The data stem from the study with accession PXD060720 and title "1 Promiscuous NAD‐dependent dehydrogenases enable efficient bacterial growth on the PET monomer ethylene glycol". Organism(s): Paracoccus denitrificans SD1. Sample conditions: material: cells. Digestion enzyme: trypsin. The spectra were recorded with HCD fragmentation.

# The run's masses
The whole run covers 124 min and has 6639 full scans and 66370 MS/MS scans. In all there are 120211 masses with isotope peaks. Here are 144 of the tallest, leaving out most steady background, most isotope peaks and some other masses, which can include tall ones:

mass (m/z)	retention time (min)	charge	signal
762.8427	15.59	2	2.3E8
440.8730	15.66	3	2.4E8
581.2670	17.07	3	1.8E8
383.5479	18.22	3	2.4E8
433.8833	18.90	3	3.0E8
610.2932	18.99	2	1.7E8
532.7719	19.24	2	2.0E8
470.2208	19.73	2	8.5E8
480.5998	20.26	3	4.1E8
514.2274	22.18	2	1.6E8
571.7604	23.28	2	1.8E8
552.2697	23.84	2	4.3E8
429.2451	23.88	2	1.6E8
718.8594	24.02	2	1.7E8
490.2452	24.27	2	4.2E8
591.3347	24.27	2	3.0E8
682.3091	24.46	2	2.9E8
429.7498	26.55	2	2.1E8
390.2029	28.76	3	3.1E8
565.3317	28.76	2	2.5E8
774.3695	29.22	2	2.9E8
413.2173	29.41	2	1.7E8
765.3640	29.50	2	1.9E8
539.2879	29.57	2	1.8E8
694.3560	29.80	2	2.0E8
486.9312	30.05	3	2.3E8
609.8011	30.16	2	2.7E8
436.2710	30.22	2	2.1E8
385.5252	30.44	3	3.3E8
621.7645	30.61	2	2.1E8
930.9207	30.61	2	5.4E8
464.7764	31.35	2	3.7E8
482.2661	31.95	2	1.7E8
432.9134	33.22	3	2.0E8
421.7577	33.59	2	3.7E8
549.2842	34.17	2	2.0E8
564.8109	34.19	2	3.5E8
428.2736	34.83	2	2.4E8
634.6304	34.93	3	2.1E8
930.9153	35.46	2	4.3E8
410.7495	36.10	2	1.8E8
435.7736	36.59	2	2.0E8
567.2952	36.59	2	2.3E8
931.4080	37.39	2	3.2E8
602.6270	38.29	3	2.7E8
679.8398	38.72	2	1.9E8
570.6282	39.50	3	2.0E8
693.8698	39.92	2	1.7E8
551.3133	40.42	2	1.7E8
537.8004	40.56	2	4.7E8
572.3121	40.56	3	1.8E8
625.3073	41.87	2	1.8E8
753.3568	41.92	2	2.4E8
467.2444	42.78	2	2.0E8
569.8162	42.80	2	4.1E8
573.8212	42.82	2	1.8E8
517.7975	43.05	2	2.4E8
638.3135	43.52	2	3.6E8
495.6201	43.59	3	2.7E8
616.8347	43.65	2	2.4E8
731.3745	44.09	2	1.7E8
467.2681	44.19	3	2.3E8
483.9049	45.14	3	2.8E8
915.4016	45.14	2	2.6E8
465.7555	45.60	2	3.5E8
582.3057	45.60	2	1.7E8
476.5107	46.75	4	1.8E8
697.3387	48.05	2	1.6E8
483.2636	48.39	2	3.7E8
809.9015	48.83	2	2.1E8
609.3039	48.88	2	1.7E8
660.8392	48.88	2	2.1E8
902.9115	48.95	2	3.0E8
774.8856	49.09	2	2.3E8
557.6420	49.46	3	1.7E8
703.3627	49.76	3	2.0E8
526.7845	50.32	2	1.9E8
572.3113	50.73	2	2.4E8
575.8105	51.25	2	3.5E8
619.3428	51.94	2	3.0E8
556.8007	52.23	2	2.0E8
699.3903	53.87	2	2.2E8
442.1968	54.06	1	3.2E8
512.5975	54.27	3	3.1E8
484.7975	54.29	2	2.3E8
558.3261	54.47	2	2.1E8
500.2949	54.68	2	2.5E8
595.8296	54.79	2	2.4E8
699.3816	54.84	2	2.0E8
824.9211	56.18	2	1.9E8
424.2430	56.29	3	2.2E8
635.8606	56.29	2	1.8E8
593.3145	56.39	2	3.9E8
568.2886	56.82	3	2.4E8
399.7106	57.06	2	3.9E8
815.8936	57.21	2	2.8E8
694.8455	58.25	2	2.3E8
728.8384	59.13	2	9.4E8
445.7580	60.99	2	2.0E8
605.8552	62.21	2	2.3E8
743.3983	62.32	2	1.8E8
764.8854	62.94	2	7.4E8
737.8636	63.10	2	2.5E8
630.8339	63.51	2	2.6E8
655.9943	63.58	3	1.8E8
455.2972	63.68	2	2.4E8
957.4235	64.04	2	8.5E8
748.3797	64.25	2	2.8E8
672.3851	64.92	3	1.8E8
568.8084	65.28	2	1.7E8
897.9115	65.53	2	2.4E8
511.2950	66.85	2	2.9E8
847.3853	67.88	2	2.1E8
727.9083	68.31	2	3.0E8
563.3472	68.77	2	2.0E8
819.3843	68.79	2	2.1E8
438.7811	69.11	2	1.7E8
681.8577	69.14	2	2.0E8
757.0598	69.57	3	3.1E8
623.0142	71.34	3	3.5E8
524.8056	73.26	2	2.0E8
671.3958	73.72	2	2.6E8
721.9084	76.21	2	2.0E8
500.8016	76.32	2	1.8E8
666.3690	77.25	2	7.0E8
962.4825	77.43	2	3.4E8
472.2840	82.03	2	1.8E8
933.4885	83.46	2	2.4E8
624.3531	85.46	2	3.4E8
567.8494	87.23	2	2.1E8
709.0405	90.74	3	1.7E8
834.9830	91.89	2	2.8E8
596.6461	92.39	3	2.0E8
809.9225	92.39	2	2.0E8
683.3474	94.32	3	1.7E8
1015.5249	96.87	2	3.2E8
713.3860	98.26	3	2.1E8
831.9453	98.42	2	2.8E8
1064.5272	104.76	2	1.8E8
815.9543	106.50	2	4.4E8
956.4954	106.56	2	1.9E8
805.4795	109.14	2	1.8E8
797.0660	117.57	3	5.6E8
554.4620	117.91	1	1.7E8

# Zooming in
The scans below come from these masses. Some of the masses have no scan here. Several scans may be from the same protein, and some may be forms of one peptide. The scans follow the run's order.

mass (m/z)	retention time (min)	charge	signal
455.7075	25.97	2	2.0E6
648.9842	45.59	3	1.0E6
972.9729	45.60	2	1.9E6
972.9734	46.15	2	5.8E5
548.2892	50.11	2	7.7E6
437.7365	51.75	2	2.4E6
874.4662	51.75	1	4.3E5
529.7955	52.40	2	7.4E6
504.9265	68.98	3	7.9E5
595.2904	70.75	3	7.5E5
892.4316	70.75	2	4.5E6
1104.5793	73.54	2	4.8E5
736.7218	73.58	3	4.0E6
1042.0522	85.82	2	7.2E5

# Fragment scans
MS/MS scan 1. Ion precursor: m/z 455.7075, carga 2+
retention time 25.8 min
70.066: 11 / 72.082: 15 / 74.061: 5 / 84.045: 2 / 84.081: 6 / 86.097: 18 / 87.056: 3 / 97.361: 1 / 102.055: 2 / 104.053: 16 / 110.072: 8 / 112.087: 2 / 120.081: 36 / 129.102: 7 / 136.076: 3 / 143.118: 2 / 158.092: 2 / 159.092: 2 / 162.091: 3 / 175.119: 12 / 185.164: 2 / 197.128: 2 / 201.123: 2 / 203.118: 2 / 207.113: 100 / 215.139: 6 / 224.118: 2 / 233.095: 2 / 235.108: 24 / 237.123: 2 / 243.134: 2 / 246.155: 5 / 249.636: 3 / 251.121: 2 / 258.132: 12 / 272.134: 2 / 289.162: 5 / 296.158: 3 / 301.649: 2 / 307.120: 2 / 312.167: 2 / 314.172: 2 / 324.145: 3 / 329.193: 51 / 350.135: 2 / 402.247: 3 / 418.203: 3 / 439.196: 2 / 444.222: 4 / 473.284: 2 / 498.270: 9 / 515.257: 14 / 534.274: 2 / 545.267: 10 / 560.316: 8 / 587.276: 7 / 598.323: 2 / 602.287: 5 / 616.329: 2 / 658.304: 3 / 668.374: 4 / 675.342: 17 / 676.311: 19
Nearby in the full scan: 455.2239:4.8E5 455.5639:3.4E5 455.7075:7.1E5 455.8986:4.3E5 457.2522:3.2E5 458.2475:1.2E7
Fragment assignments: 175.119 is y1 +R, 329.193 is y3 +PG, 444.222 is y4 +D, 545.267 is y5 +T, 676.311 is y6 +M, 235.108 is b2 +SF, 158.092 is y1-NH3, 312.167 is y3-NH3, 207.113 is a2, 233.095 is internal-MT, 70.066 is imm(P), 74.061 is imm(T), 104.053 is imm(M), 112.087 is imm(R-NH3), 120.081 is imm(F)
Candidates:
- SFMTDPGR (prob. 99%)
Apparently also in the isolation window: TKDLGTFSPENR (3+, m/z 455.56): 289.162 is y2, 418.203 is y3, 515.257 is y4, 602.287 is y5, 616.329 is b6

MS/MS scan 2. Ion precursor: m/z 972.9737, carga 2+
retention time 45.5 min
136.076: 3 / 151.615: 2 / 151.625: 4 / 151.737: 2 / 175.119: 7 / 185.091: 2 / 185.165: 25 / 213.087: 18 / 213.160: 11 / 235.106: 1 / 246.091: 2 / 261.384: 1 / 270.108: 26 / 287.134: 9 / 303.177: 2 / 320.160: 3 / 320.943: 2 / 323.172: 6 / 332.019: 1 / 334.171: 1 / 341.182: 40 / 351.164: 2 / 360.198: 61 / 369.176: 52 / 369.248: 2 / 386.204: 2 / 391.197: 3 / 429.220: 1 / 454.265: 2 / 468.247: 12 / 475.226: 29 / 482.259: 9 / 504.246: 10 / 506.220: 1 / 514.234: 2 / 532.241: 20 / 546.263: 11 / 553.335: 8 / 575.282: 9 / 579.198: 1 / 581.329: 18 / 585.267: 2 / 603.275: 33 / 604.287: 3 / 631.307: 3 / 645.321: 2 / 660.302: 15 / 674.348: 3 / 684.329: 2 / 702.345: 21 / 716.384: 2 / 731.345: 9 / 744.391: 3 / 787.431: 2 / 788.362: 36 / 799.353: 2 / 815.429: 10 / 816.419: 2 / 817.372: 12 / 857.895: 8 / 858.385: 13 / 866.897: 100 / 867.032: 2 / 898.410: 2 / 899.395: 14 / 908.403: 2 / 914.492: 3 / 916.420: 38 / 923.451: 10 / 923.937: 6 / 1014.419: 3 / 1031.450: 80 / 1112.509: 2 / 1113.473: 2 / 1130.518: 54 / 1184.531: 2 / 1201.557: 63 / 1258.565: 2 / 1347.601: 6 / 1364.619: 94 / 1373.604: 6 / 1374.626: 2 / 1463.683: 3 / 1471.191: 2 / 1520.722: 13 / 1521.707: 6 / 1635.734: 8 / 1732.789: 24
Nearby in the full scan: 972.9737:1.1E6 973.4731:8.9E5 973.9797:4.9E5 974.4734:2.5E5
Fragment assignments: 175.119 is y1 +R, 303.177 is y2 +Q, 360.198 is y3 +G, 475.226 is y4 +N[Deamidated], 546.263 is y5 +A, 660.302 is y6 +N, 731.345 is y7 +A, 788.362 is y8 +G, 916.420 is y9 +Q, 1031.450 is y10 +D, 1130.518 is y11 +V, 1201.557 is y12 +A, 1364.619 is y13 +Y, 1463.683 is y14 +V, 1635.734 is y16 +DG, 1732.789 is y17 +P, 866.897 is y17²⁺, 213.160 is b2 +VL, 482.259 is b5 +PDG, 581.329 is b6 +V, 744.391 is b7 +Y, 815.429 is b8 +A, 914.492 is b9 +V, 899.395 is y9-NH3, 1014.419 is y10-NH3, 1112.509 is y11-H2O, 1184.531 is y12-NH3, 1347.601 is y13-NH3, 857.895 is y17-H2O²⁺, 858.385 is y17-NH3²⁺, 185.165 is a2, 454.265 is a5, 553.335 is a6, 787.431 is a8, 185.091 is internal-PD-CO, 213.087 is internal-PD, 235.106 is internal-YA, 270.108 is internal-PDG, 320.160 is internal-GVY, 369.176 is internal-PDGV, 391.197 is internal-GVYA, 532.241 is internal-PDGVY, 603.275 is internal-PDGVYA, 136.076 is imm(Y)
Candidates:
- VLPDGVYAVDQGANAN[Deamidated]GQR (prob. 99%)

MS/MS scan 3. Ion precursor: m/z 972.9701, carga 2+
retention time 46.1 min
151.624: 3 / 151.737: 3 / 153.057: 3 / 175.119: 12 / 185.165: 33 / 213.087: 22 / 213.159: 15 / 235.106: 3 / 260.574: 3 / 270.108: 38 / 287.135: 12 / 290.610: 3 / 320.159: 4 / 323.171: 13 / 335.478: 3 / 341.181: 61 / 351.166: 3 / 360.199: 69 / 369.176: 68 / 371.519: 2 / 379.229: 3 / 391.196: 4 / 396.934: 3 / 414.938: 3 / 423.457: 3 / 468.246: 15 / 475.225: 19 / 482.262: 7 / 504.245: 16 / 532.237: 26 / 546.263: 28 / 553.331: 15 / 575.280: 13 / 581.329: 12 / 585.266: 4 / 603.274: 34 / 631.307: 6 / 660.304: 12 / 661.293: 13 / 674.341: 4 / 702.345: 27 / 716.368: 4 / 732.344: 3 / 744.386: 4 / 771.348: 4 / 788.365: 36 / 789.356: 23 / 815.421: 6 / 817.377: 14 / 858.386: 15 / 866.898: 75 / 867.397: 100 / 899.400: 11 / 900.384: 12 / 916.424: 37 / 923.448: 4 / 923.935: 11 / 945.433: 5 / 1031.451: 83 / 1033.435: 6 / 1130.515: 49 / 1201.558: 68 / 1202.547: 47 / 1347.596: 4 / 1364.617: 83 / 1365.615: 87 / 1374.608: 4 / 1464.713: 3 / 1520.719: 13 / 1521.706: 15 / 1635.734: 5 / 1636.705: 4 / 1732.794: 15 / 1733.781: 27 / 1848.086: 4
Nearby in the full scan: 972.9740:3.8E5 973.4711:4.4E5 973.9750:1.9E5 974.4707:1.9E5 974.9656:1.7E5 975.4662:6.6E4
Same precursor as scan 2. Recurring here: scan 2's y9, y10, y11, y12, y13, y16, y17 and y17²⁺.
Fragment assignments: 175.119 is y1 +R, 360.199 is y3 +GQ, 475.225 is y4 +N[Deamidated], 546.263 is y5 +A, 660.304 is y6 +N, 788.365 is y8 +GA, 916.424 is y9 +Q, 1031.451 is y10 +D, 1130.515 is y11 +V, 1201.558 is y12 +A, 1364.617 is y13 +Y, 732.344 is y14²⁺ +V, 1520.719 is y15 +G, 1635.734 is y16 +D, 1732.794 is y17 +P, 866.898 is y17²⁺, 923.448 is y18²⁺ +L, 213.159 is b2 +VL, 482.262 is b5 +PDG, 581.329 is b6 +V, 744.386 is b7 +Y, 899.400 is y9-NH3, 1347.596 is y13-NH3, 858.386 is y17-NH3²⁺, 185.165 is a2, 553.331 is a6, 213.087 is internal-PD, 235.106 is internal-YA, 270.108 is internal-PDG, 320.159 is internal-GVY, 369.176 is internal-PDGV, 391.196 is internal-GVYA, 532.237 is internal-PDGVY, 603.274 is internal-PDGVYA, 867.397 is y17²⁺ iso1, 1365.615 is y13 iso1
Candidates:
- VLPDGVYAVDQGANAN[Deamidated]GQR (prob. 99%)

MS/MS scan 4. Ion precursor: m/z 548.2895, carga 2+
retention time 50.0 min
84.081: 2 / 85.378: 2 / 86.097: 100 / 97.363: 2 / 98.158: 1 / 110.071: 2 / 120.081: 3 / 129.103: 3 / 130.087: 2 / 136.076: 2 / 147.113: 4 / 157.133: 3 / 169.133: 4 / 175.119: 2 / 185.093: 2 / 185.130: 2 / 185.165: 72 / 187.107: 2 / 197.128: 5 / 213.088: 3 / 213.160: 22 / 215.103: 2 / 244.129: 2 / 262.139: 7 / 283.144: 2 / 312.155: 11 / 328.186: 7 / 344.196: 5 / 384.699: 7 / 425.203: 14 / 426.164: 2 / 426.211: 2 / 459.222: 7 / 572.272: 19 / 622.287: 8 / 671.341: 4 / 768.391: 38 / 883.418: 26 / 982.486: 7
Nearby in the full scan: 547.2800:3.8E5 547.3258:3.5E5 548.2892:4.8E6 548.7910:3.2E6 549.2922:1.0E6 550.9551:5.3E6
Fragment assignments: 147.113 is y1 +K, 262.139 is y2 +D, 425.203 is y3 +Y, 572.272 is y4 +F, 671.341 is y5 +V, 768.391 is y6 +P, 384.699 is y6²⁺, 883.418 is y7 +D, 982.486 is y8 +V, 213.160 is b2 +IV, 328.186 is b3 +D, 129.103 is y1-H2O, 130.087 is y1-NH3, 244.129 is y2-H2O, 185.165 is a2, 169.133 is internal-PV-CO, 185.093 is internal-DP-CO, 187.107 is internal-VD-CO, 197.128 is internal-PV, 213.088 is internal-DP, 215.103 is internal-VD, 312.155 is internal-VDP, 344.196 is internal-PVF, 426.164 is internal-FYD, 459.222 is internal-DPVF, 622.287 is internal-PVFYD, 84.081 is imm(K-NH3), 86.097 is imm(L/I), 120.081 is imm(F), 136.076 is imm(Y)
Candidates:
- IVDPVFYDK (prob. 99%)

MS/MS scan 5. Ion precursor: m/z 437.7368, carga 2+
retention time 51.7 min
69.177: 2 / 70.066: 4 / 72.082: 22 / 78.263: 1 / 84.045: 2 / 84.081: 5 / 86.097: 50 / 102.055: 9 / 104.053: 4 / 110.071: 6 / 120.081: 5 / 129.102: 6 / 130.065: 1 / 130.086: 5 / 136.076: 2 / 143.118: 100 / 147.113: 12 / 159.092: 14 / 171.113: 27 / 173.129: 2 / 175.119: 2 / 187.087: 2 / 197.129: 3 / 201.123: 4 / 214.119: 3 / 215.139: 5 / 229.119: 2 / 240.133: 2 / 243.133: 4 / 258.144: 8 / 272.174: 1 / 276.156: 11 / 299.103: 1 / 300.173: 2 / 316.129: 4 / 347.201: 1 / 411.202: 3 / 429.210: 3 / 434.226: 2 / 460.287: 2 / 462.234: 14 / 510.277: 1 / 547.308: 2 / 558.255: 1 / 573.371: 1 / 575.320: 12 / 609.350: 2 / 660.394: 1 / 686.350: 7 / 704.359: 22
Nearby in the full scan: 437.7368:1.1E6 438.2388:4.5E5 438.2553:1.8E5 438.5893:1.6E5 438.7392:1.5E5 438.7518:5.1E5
Fragment assignments: 147.113 is y1 +K, 276.156 is y2 +E, 462.234 is y3 +W, 575.320 is y4 +L, 704.359 is y5 +E, 171.113 is b2 +GL, 129.102 is y1-H2O, 130.086 is y1-NH3, 258.144 is y2-H2O, 686.350 is y5-H2O, 143.118 is a2, 215.139 is internal-LE-CO, 243.133 is internal-LE, 272.174 is internal-LW-CO, 300.173 is internal-LW, 316.129 is internal-WE, 411.202 is internal-ELW-H2O, 429.210 is internal-ELW, 558.255 is internal-ELWE, 84.045 is imm(E-H2O), 84.081 is imm(K-NH3), 86.097 is imm(L/I), 102.055 is imm(E), 159.092 is imm(W)
Candidates:
- GLELWEK (prob. 99%)

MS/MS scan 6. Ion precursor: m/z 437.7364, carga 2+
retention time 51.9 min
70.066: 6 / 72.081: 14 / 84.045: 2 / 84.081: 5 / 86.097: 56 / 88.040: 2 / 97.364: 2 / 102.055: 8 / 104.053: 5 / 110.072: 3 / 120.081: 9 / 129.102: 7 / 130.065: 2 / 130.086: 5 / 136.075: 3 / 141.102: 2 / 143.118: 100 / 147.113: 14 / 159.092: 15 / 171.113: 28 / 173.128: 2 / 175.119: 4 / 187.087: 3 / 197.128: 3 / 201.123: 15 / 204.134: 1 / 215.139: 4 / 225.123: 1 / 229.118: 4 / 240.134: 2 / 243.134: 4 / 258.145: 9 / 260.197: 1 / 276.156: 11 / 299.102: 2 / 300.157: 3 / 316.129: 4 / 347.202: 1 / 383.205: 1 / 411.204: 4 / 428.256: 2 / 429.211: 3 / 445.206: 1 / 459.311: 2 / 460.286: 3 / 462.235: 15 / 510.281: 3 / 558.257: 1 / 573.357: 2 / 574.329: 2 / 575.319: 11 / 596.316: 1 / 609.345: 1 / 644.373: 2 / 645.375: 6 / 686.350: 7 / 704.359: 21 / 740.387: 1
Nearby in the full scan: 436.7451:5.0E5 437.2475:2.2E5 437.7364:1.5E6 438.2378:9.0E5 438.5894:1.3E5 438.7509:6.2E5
The same precursor as scan 5 and at about the same time. Recurring here: scan 5's b2, y1, y2, y3, y4 and y5.
Fragment assignments: 147.113 is y1 +K, 276.156 is y2 +E, 462.235 is y3 +W, 575.319 is y4 +L, 704.359 is y5 +E, 171.113 is b2 +GL, 300.157 is b3 +E, 129.102 is y1-H2O, 130.086 is y1-NH3, 258.145 is y2-H2O, 445.206 is y3-NH3, 686.350 is y5-H2O, 143.118 is a2, 215.139 is internal-LE-CO, 225.123 is internal-LE-H2O, 243.134 is internal-LE, 316.129 is internal-WE, 411.204 is internal-ELW-H2O, 429.211 is internal-ELW, 558.257 is internal-ELWE, 84.045 is imm(E-H2O), 84.081 is imm(K-NH3), 86.097 is imm(L/I), 102.055 is imm(E), 159.092 is imm(W)
Candidates:
- GLELWEK (prob. 99%)

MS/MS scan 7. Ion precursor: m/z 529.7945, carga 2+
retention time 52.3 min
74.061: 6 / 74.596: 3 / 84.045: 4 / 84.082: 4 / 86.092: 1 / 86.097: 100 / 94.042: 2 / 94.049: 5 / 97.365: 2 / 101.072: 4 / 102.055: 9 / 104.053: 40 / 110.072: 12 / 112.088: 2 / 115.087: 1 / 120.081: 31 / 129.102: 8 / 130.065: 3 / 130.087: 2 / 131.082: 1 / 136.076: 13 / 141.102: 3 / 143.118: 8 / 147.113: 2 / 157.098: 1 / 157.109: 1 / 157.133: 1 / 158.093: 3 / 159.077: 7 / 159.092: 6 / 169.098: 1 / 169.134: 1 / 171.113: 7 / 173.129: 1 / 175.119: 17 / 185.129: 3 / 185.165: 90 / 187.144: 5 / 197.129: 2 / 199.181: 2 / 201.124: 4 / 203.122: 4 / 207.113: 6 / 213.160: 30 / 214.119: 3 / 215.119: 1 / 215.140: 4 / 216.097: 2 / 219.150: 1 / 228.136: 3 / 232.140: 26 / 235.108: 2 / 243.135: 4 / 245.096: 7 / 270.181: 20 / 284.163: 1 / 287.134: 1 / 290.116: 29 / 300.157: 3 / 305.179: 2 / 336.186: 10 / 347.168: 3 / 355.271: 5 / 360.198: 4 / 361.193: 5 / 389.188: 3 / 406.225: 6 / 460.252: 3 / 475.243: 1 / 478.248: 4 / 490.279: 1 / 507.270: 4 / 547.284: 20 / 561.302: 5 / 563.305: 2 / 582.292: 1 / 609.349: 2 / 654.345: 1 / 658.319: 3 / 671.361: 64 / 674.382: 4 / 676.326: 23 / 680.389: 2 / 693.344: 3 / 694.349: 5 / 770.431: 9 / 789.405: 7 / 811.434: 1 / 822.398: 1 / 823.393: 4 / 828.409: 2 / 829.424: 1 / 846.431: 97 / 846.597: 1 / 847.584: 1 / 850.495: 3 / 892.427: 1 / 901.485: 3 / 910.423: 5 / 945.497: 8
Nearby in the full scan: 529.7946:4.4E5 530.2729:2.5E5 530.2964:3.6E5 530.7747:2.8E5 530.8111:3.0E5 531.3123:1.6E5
Fragment assignments: 175.119 is y1 +R, 232.140 is y2 +G, 347.168 is y3 +D, 460.252 is y4 +L, 547.284 is y5 +S, 676.326 is y6 +E, 789.405 is y7 +L, 846.431 is y8 +G, 945.497 is y9 +V, 213.160 is b2 +LV, 270.181 is b3 +G, 157.109 is y1-H2O, 158.093 is y1-NH3, 658.319 is y6-H2O, 185.165 is a2, 129.102 is internal-VG-CO, 143.118 is internal-GL-CO, 157.098 is internal-VG, 171.113 is internal-GL, 173.129 is internal-SL-CO, 201.124 is internal-SL, 215.140 is internal-LE-CO, 243.135 is internal-LE, 300.157 is internal-GLE, 84.045 is imm(E-H2O), 86.097 is imm(L/I), 102.055 is imm(E), 112.088 is imm(R-NH3)
Candidates:
- LVGLESLDGR (prob. 99%)

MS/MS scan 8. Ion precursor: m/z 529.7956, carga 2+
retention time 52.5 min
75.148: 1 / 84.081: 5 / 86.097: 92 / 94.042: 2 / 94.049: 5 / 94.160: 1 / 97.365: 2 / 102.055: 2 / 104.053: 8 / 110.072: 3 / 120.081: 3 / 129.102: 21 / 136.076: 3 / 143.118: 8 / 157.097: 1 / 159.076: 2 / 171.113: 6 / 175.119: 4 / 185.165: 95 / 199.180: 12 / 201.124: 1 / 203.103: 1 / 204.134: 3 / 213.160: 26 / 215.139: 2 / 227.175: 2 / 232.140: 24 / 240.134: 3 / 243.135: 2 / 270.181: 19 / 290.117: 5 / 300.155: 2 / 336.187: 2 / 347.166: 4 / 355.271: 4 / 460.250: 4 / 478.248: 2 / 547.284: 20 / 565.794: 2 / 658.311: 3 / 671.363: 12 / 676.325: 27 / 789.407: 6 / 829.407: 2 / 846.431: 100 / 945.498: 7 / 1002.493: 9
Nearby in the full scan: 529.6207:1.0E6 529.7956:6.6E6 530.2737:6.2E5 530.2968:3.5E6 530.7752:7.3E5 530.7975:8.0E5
The same precursor as scan 7 and at about the same time. Shared peaks include that scan's y2, y3, y4, y5, y6, y7, y8 and y9.
Fragment assignments: 175.119 is y1 +R, 232.140 is y2 +G, 347.166 is y3 +D, 460.250 is y4 +L, 547.284 is y5 +S, 676.325 is y6 +E, 789.407 is y7 +L, 846.431 is y8 +G, 945.498 is y9 +V, 213.160 is b2 +LV, 270.181 is b3 +G, 658.311 is y6-H2O, 829.407 is y8-NH3, 185.165 is a2, 129.102 is internal-VG-CO, 143.118 is internal-GL-CO, 157.097 is internal-VG, 171.113 is internal-GL, 201.124 is internal-SL, 215.139 is internal-LE-CO, 243.135 is internal-LE, 300.155 is internal-GLE, 86.097 is imm(L/I), 102.055 is imm(E)
Candidates:
- LVGLESLDGR (prob. 99%)

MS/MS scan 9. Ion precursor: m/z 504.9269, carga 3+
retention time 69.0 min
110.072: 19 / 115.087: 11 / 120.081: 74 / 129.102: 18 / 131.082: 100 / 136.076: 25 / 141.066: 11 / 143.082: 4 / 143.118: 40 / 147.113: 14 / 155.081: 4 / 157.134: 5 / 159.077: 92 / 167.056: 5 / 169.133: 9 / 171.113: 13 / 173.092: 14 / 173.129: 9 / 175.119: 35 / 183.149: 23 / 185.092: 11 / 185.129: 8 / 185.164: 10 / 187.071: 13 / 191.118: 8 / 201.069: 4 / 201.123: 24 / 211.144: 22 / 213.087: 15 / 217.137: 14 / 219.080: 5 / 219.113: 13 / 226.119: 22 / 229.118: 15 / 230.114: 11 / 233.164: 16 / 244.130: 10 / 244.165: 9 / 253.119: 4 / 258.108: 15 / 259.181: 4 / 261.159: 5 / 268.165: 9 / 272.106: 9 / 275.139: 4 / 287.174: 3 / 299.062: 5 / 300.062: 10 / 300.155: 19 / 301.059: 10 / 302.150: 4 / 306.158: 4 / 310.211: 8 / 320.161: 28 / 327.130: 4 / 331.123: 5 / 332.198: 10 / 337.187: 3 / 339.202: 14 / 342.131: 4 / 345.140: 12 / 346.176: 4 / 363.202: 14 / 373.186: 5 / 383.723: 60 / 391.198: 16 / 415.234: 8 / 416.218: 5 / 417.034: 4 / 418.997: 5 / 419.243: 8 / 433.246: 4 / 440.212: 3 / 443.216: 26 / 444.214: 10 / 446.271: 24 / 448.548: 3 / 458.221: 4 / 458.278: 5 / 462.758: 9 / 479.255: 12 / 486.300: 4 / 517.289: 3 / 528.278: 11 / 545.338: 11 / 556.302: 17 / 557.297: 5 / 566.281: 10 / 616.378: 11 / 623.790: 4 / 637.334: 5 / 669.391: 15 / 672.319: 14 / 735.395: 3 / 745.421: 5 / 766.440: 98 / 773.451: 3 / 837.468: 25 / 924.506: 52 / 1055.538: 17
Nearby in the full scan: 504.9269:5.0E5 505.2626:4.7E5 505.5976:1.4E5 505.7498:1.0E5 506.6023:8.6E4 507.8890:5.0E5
Fragment assignments: 175.119 is y1 +R, 306.158 is y2 +M, 443.216 is y3 +H, 556.302 is y4 +I, 669.391 is y5 +L, 766.440 is y6 +P, 383.723 is y6²⁺, 837.468 is y7 +A, 419.243 is y7²⁺, 924.506 is y8 +S, 462.758 is y8²⁺, 528.278 is y9²⁺ +M, 159.077 is b2 +SA, 230.114 is b3 +A, 345.140 is b4 +D, 458.221 is b5 +L, 141.066 is b2-H2O, 327.130 is b4-H2O, 440.212 is b5-H2O, 131.082 is a2, 115.087 is internal-AA-CO, 143.082 is internal-AA, 183.149 is internal-PL-CO, 187.071 is internal-AD, 201.069 is internal-MS-H2O, 201.123 is internal-DL-CO, 211.144 is internal-PL, 219.080 is internal-MS, 229.118 is internal-DL, 258.108 is internal-AAD, 300.155 is internal-ADL, 110.072 is imm(H)
Candidates:
- SAADLMSAPLIHMR (prob. 99%)

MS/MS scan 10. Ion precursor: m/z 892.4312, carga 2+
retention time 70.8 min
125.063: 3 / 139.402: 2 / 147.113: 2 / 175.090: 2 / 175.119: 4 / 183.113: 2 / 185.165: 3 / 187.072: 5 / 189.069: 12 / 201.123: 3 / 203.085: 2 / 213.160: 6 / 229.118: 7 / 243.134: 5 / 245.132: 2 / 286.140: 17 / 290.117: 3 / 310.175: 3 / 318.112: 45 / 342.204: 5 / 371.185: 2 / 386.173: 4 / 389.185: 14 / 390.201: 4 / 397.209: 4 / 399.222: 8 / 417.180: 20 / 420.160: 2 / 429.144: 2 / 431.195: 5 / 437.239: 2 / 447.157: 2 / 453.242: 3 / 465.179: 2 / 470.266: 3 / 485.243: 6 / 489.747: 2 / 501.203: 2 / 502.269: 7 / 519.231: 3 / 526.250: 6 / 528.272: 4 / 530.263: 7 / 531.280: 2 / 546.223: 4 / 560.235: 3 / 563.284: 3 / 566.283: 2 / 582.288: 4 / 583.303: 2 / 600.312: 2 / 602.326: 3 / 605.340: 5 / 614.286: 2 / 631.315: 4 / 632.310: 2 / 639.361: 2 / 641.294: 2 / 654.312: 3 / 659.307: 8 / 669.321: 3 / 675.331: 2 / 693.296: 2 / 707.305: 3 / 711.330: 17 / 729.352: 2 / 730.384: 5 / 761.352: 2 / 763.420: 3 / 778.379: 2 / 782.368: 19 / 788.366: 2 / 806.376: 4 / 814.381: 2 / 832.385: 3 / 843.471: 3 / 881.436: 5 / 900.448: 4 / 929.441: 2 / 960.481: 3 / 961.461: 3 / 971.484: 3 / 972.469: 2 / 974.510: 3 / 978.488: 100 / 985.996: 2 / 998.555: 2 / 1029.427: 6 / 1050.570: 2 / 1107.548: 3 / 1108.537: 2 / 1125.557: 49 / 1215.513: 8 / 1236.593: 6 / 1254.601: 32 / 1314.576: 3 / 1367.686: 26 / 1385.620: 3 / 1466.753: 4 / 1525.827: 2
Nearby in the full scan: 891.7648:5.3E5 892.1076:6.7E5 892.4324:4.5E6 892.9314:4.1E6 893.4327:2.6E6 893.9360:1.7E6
Fragment assignments: 147.113 is y1 +K, 310.175 is y2 +Y, 397.209 is y3 +S, 526.250 is y4 +E, 654.312 is y5 +Q, 711.330 is y6 +G, 782.368 is y7 +A, 881.436 is y8 +V, 978.488 is y9 +P, 489.747 is y9²⁺, 1125.557 is y10 +F, 563.284 is y10²⁺, 1254.601 is y11 +E, 1367.686 is y12 +L, 1466.753 is y13 +V, 189.069 is b2 +MG, 318.112 is b3 +E, 417.180 is b4 +V, 530.263 is b5 +L, 659.307 is b6 +E, 806.376 is b7 +F, 960.481 is y9-H2O, 961.461 is y9-NH3, 1107.548 is y10-H2O, 1108.537 is y10-NH3, 1236.593 is y11-H2O, 641.294 is b6-H2O, 788.366 is b7-H2O, 290.117 is a3, 389.185 is a4, 502.269 is a5, 631.315 is a6, 778.379 is a7, 185.165 is internal-VL-CO, 187.072 is internal-GE, 201.123 is internal-EV-CO, 213.160 is internal-VL, 229.118 is internal-EV, 243.134 is internal-LE, 286.140 is internal-GEV, 342.204 is internal-EVL, 390.201 is internal-LEF, 399.222 is internal-GEVL, 453.242 is internal-PVAGQ, 582.288 is internal-PVAGQE
Candidates:
- MGEVLEFPVAGQESYK (prob. 99%)
Apparently also in the isolation window: FLIHQPSGGIGGTSTDMMIQAEQVR (3+, m/z 891.78): 175.119 is y1, 602.326 is y5, 639.361 is b5, 730.384 is y6, 843.471 is y7, 974.510 is y8, 1050.570 is b10

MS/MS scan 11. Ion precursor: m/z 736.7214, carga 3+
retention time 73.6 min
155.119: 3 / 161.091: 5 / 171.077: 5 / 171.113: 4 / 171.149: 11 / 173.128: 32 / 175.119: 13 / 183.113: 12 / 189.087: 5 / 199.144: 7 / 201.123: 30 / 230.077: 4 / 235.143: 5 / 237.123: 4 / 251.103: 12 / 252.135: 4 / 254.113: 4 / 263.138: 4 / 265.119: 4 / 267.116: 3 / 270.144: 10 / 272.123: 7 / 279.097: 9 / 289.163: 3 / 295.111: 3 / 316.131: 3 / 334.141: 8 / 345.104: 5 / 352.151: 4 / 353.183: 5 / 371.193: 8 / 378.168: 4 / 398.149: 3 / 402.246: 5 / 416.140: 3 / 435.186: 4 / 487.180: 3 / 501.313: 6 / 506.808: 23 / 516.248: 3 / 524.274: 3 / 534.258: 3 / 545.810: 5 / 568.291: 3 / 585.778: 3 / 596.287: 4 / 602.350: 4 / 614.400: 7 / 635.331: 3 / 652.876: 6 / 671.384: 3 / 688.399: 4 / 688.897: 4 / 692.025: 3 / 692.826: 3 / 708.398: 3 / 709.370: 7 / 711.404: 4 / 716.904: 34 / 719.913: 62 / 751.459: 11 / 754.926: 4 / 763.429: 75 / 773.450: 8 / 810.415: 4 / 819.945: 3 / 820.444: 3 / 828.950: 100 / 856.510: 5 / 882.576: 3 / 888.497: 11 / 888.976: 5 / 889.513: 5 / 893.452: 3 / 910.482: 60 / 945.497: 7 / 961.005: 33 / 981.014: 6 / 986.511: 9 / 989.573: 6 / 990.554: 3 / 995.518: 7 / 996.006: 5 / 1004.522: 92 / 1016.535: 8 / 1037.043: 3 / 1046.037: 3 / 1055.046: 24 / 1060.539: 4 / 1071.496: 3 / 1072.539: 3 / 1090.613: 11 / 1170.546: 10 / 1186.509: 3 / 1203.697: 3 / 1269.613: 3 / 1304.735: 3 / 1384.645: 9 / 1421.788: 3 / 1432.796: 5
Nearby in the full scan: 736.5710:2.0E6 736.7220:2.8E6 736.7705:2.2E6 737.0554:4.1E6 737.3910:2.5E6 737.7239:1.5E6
Fragment assignments: 175.119 is y1 +R, 856.510 is y8, 506.808 is y9²⁺ +R, 671.384 is y12²⁺ +TLD, 719.913 is y13²⁺ +P, 763.429 is y14²⁺ +S, 828.950 is y15²⁺ +M, 910.482 is y16²⁺ +Y, 961.005 is y17²⁺ +T, 1004.522 is y18²⁺ +S, 1055.046 is y19²⁺ +T, 201.123 is b2 +VT, 1421.788 is y13-NH3, 711.404 is y13-NH3²⁺, 819.945 is y15-H2O²⁺, 820.444 is y15-NH3²⁺, 995.518 is y18-H2O²⁺, 996.006 is y18-NH3²⁺, 1046.037 is y19-H2O²⁺, 183.113 is b2-H2O, 270.144 is b3-H2O, 371.193 is b4-H2O, 534.258 is b5-H2O, 173.128 is a2, 161.091 is internal-TS-CO, 171.077 is internal-TS-H2O, 171.113 is internal-GL, 189.087 is internal-TS, 237.123 is internal-TY-CO, 265.119 is internal-TY, 267.116 is internal-YM-CO, 295.111 is internal-YM, 316.131 is internal-MSP, 334.141 is internal-STY-H2O, 352.151 is internal-STY
Candidates:
- VTSTYMSPTLDRPIAMGLVR (prob. 99%)

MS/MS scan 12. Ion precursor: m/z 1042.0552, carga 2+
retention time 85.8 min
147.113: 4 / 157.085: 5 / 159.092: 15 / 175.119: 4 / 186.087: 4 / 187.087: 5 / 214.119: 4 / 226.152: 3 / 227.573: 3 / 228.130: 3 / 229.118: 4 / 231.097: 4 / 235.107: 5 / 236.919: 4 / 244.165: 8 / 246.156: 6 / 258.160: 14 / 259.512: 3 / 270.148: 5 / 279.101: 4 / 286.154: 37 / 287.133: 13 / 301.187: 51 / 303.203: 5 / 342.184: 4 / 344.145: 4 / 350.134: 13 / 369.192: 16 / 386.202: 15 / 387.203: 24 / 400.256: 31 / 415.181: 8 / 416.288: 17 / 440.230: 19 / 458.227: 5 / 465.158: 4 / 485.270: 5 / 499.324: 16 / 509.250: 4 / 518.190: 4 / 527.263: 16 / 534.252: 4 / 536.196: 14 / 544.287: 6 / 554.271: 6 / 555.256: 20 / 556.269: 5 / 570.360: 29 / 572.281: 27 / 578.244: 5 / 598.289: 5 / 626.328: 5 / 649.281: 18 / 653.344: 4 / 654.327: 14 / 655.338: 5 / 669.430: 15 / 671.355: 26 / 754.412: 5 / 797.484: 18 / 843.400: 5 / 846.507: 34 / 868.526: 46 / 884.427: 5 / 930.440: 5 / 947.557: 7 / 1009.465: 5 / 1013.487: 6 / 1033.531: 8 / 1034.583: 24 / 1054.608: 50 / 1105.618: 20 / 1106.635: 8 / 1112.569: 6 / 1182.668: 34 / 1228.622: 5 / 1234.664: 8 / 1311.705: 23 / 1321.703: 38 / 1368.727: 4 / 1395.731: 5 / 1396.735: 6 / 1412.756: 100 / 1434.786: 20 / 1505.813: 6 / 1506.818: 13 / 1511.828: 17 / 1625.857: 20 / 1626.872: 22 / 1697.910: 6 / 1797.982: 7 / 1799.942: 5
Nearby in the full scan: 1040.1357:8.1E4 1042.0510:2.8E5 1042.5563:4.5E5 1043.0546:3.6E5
Fragment assignments: 147.113 is y1 +K, 244.165 is y2 +P, 301.187 is y3 +G, 400.256 is y4 +V, 499.324 is y5 +V, 570.360 is y6 +A, 669.430 is y7 +V, 797.484 is y8 +Q, 868.526 is y9 +A, 1054.608 is y10 +W, 1182.668 is y11 +Q, 1311.705 is y12 +E, 1412.756 is y13 +T, 1511.828 is y14 +V, 1625.857 is y15 +N, 286.154 is b2 +VW, 387.203 is b3 +T, 572.281 is b5 +AN, 671.355 is b6 +V, 1395.731 is y13-NH3, 369.192 is b3-H2O, 440.230 is b4-H2O, 554.271 is b5-H2O, 555.256 is b5-NH3, 653.344 is b6-H2O, 654.327 is b6-NH3, 884.427 is b8-NH3, 258.160 is a2, 544.287 is a5, 1033.531 is prec-NH3²⁺, 186.087 is internal-AN, 214.119 is internal-NV, 231.097 is internal-TE, 287.133 is internal-TAN, 386.202 is internal-TANV, 458.227 is internal-VTEQ, 159.092 is imm(W), 1396.735 is y13-NH3 iso1, 1626.872 is y15 iso1
Candidates:
- VWTANVTEQWAQVAVVGPK (prob. 99%)

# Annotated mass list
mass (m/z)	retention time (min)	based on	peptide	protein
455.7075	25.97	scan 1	SFMTDPGR	Sarcosine oxidase, alpha subunit family (A1AZD3)
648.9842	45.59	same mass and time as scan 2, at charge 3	VLPDGVYAVDQGANAN[Deamidated]GQR	Sarcosine oxidase, alpha subunit family (A1AZD3)
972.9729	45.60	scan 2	VLPDGVYAVDQGANAN[Deamidated]GQR	Sarcosine oxidase, alpha subunit family (A1AZD3)
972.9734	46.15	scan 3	VLPDGVYAVDQGANAN[Deamidated]GQR	Sarcosine oxidase, alpha subunit family (A1AZD3)
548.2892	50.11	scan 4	IVDPVFYDK	Sarcosine oxidase, alpha subunit family (A1AZD3)
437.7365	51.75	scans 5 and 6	GLELWEK	Sarcosine oxidase, alpha subunit family (A1AZD3)
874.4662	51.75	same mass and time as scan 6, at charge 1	GLELWEK	Sarcosine oxidase, alpha subunit family (A1AZD3)
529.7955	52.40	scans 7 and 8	LVGLESLDGR	Sarcosine oxidase, alpha subunit family (A1AZD3)
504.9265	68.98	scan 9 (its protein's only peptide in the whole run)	SAADLMSAPLIHMR	Transcriptional regulator, LysR family (A1B1A1) (rests on one peptide)
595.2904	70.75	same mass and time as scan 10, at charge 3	MGEVLEFPVAGQESYK	Sarcosine oxidase, alpha subunit family (A1AZD3)
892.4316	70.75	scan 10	MGEVLEFPVAGQESYK	Sarcosine oxidase, alpha subunit family (A1AZD3)
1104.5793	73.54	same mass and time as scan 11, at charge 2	VTSTYMSPTLDRPIAMGLVR	Sarcosine oxidase, alpha subunit family (A1AZD3)
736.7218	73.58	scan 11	VTSTYMSPTLDRPIAMGLVR	Sarcosine oxidase, alpha subunit family (A1AZD3)
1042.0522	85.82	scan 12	VWTANVTEQWAQVAVVGPK	Sarcosine oxidase, alpha subunit family (A1AZD3)

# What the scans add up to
- Scans 1, 2, 3, 4, 5, 6, 7, 8, 10, 11 and 12: 8 peptides of Sarcosine oxidase, alpha subunit family (Pden_0515, A1AZD3). These scans cover residues 730-748, 804-810, 875-882, 885-913, 919-938, 944-959 and 962-970 of its 977 residues.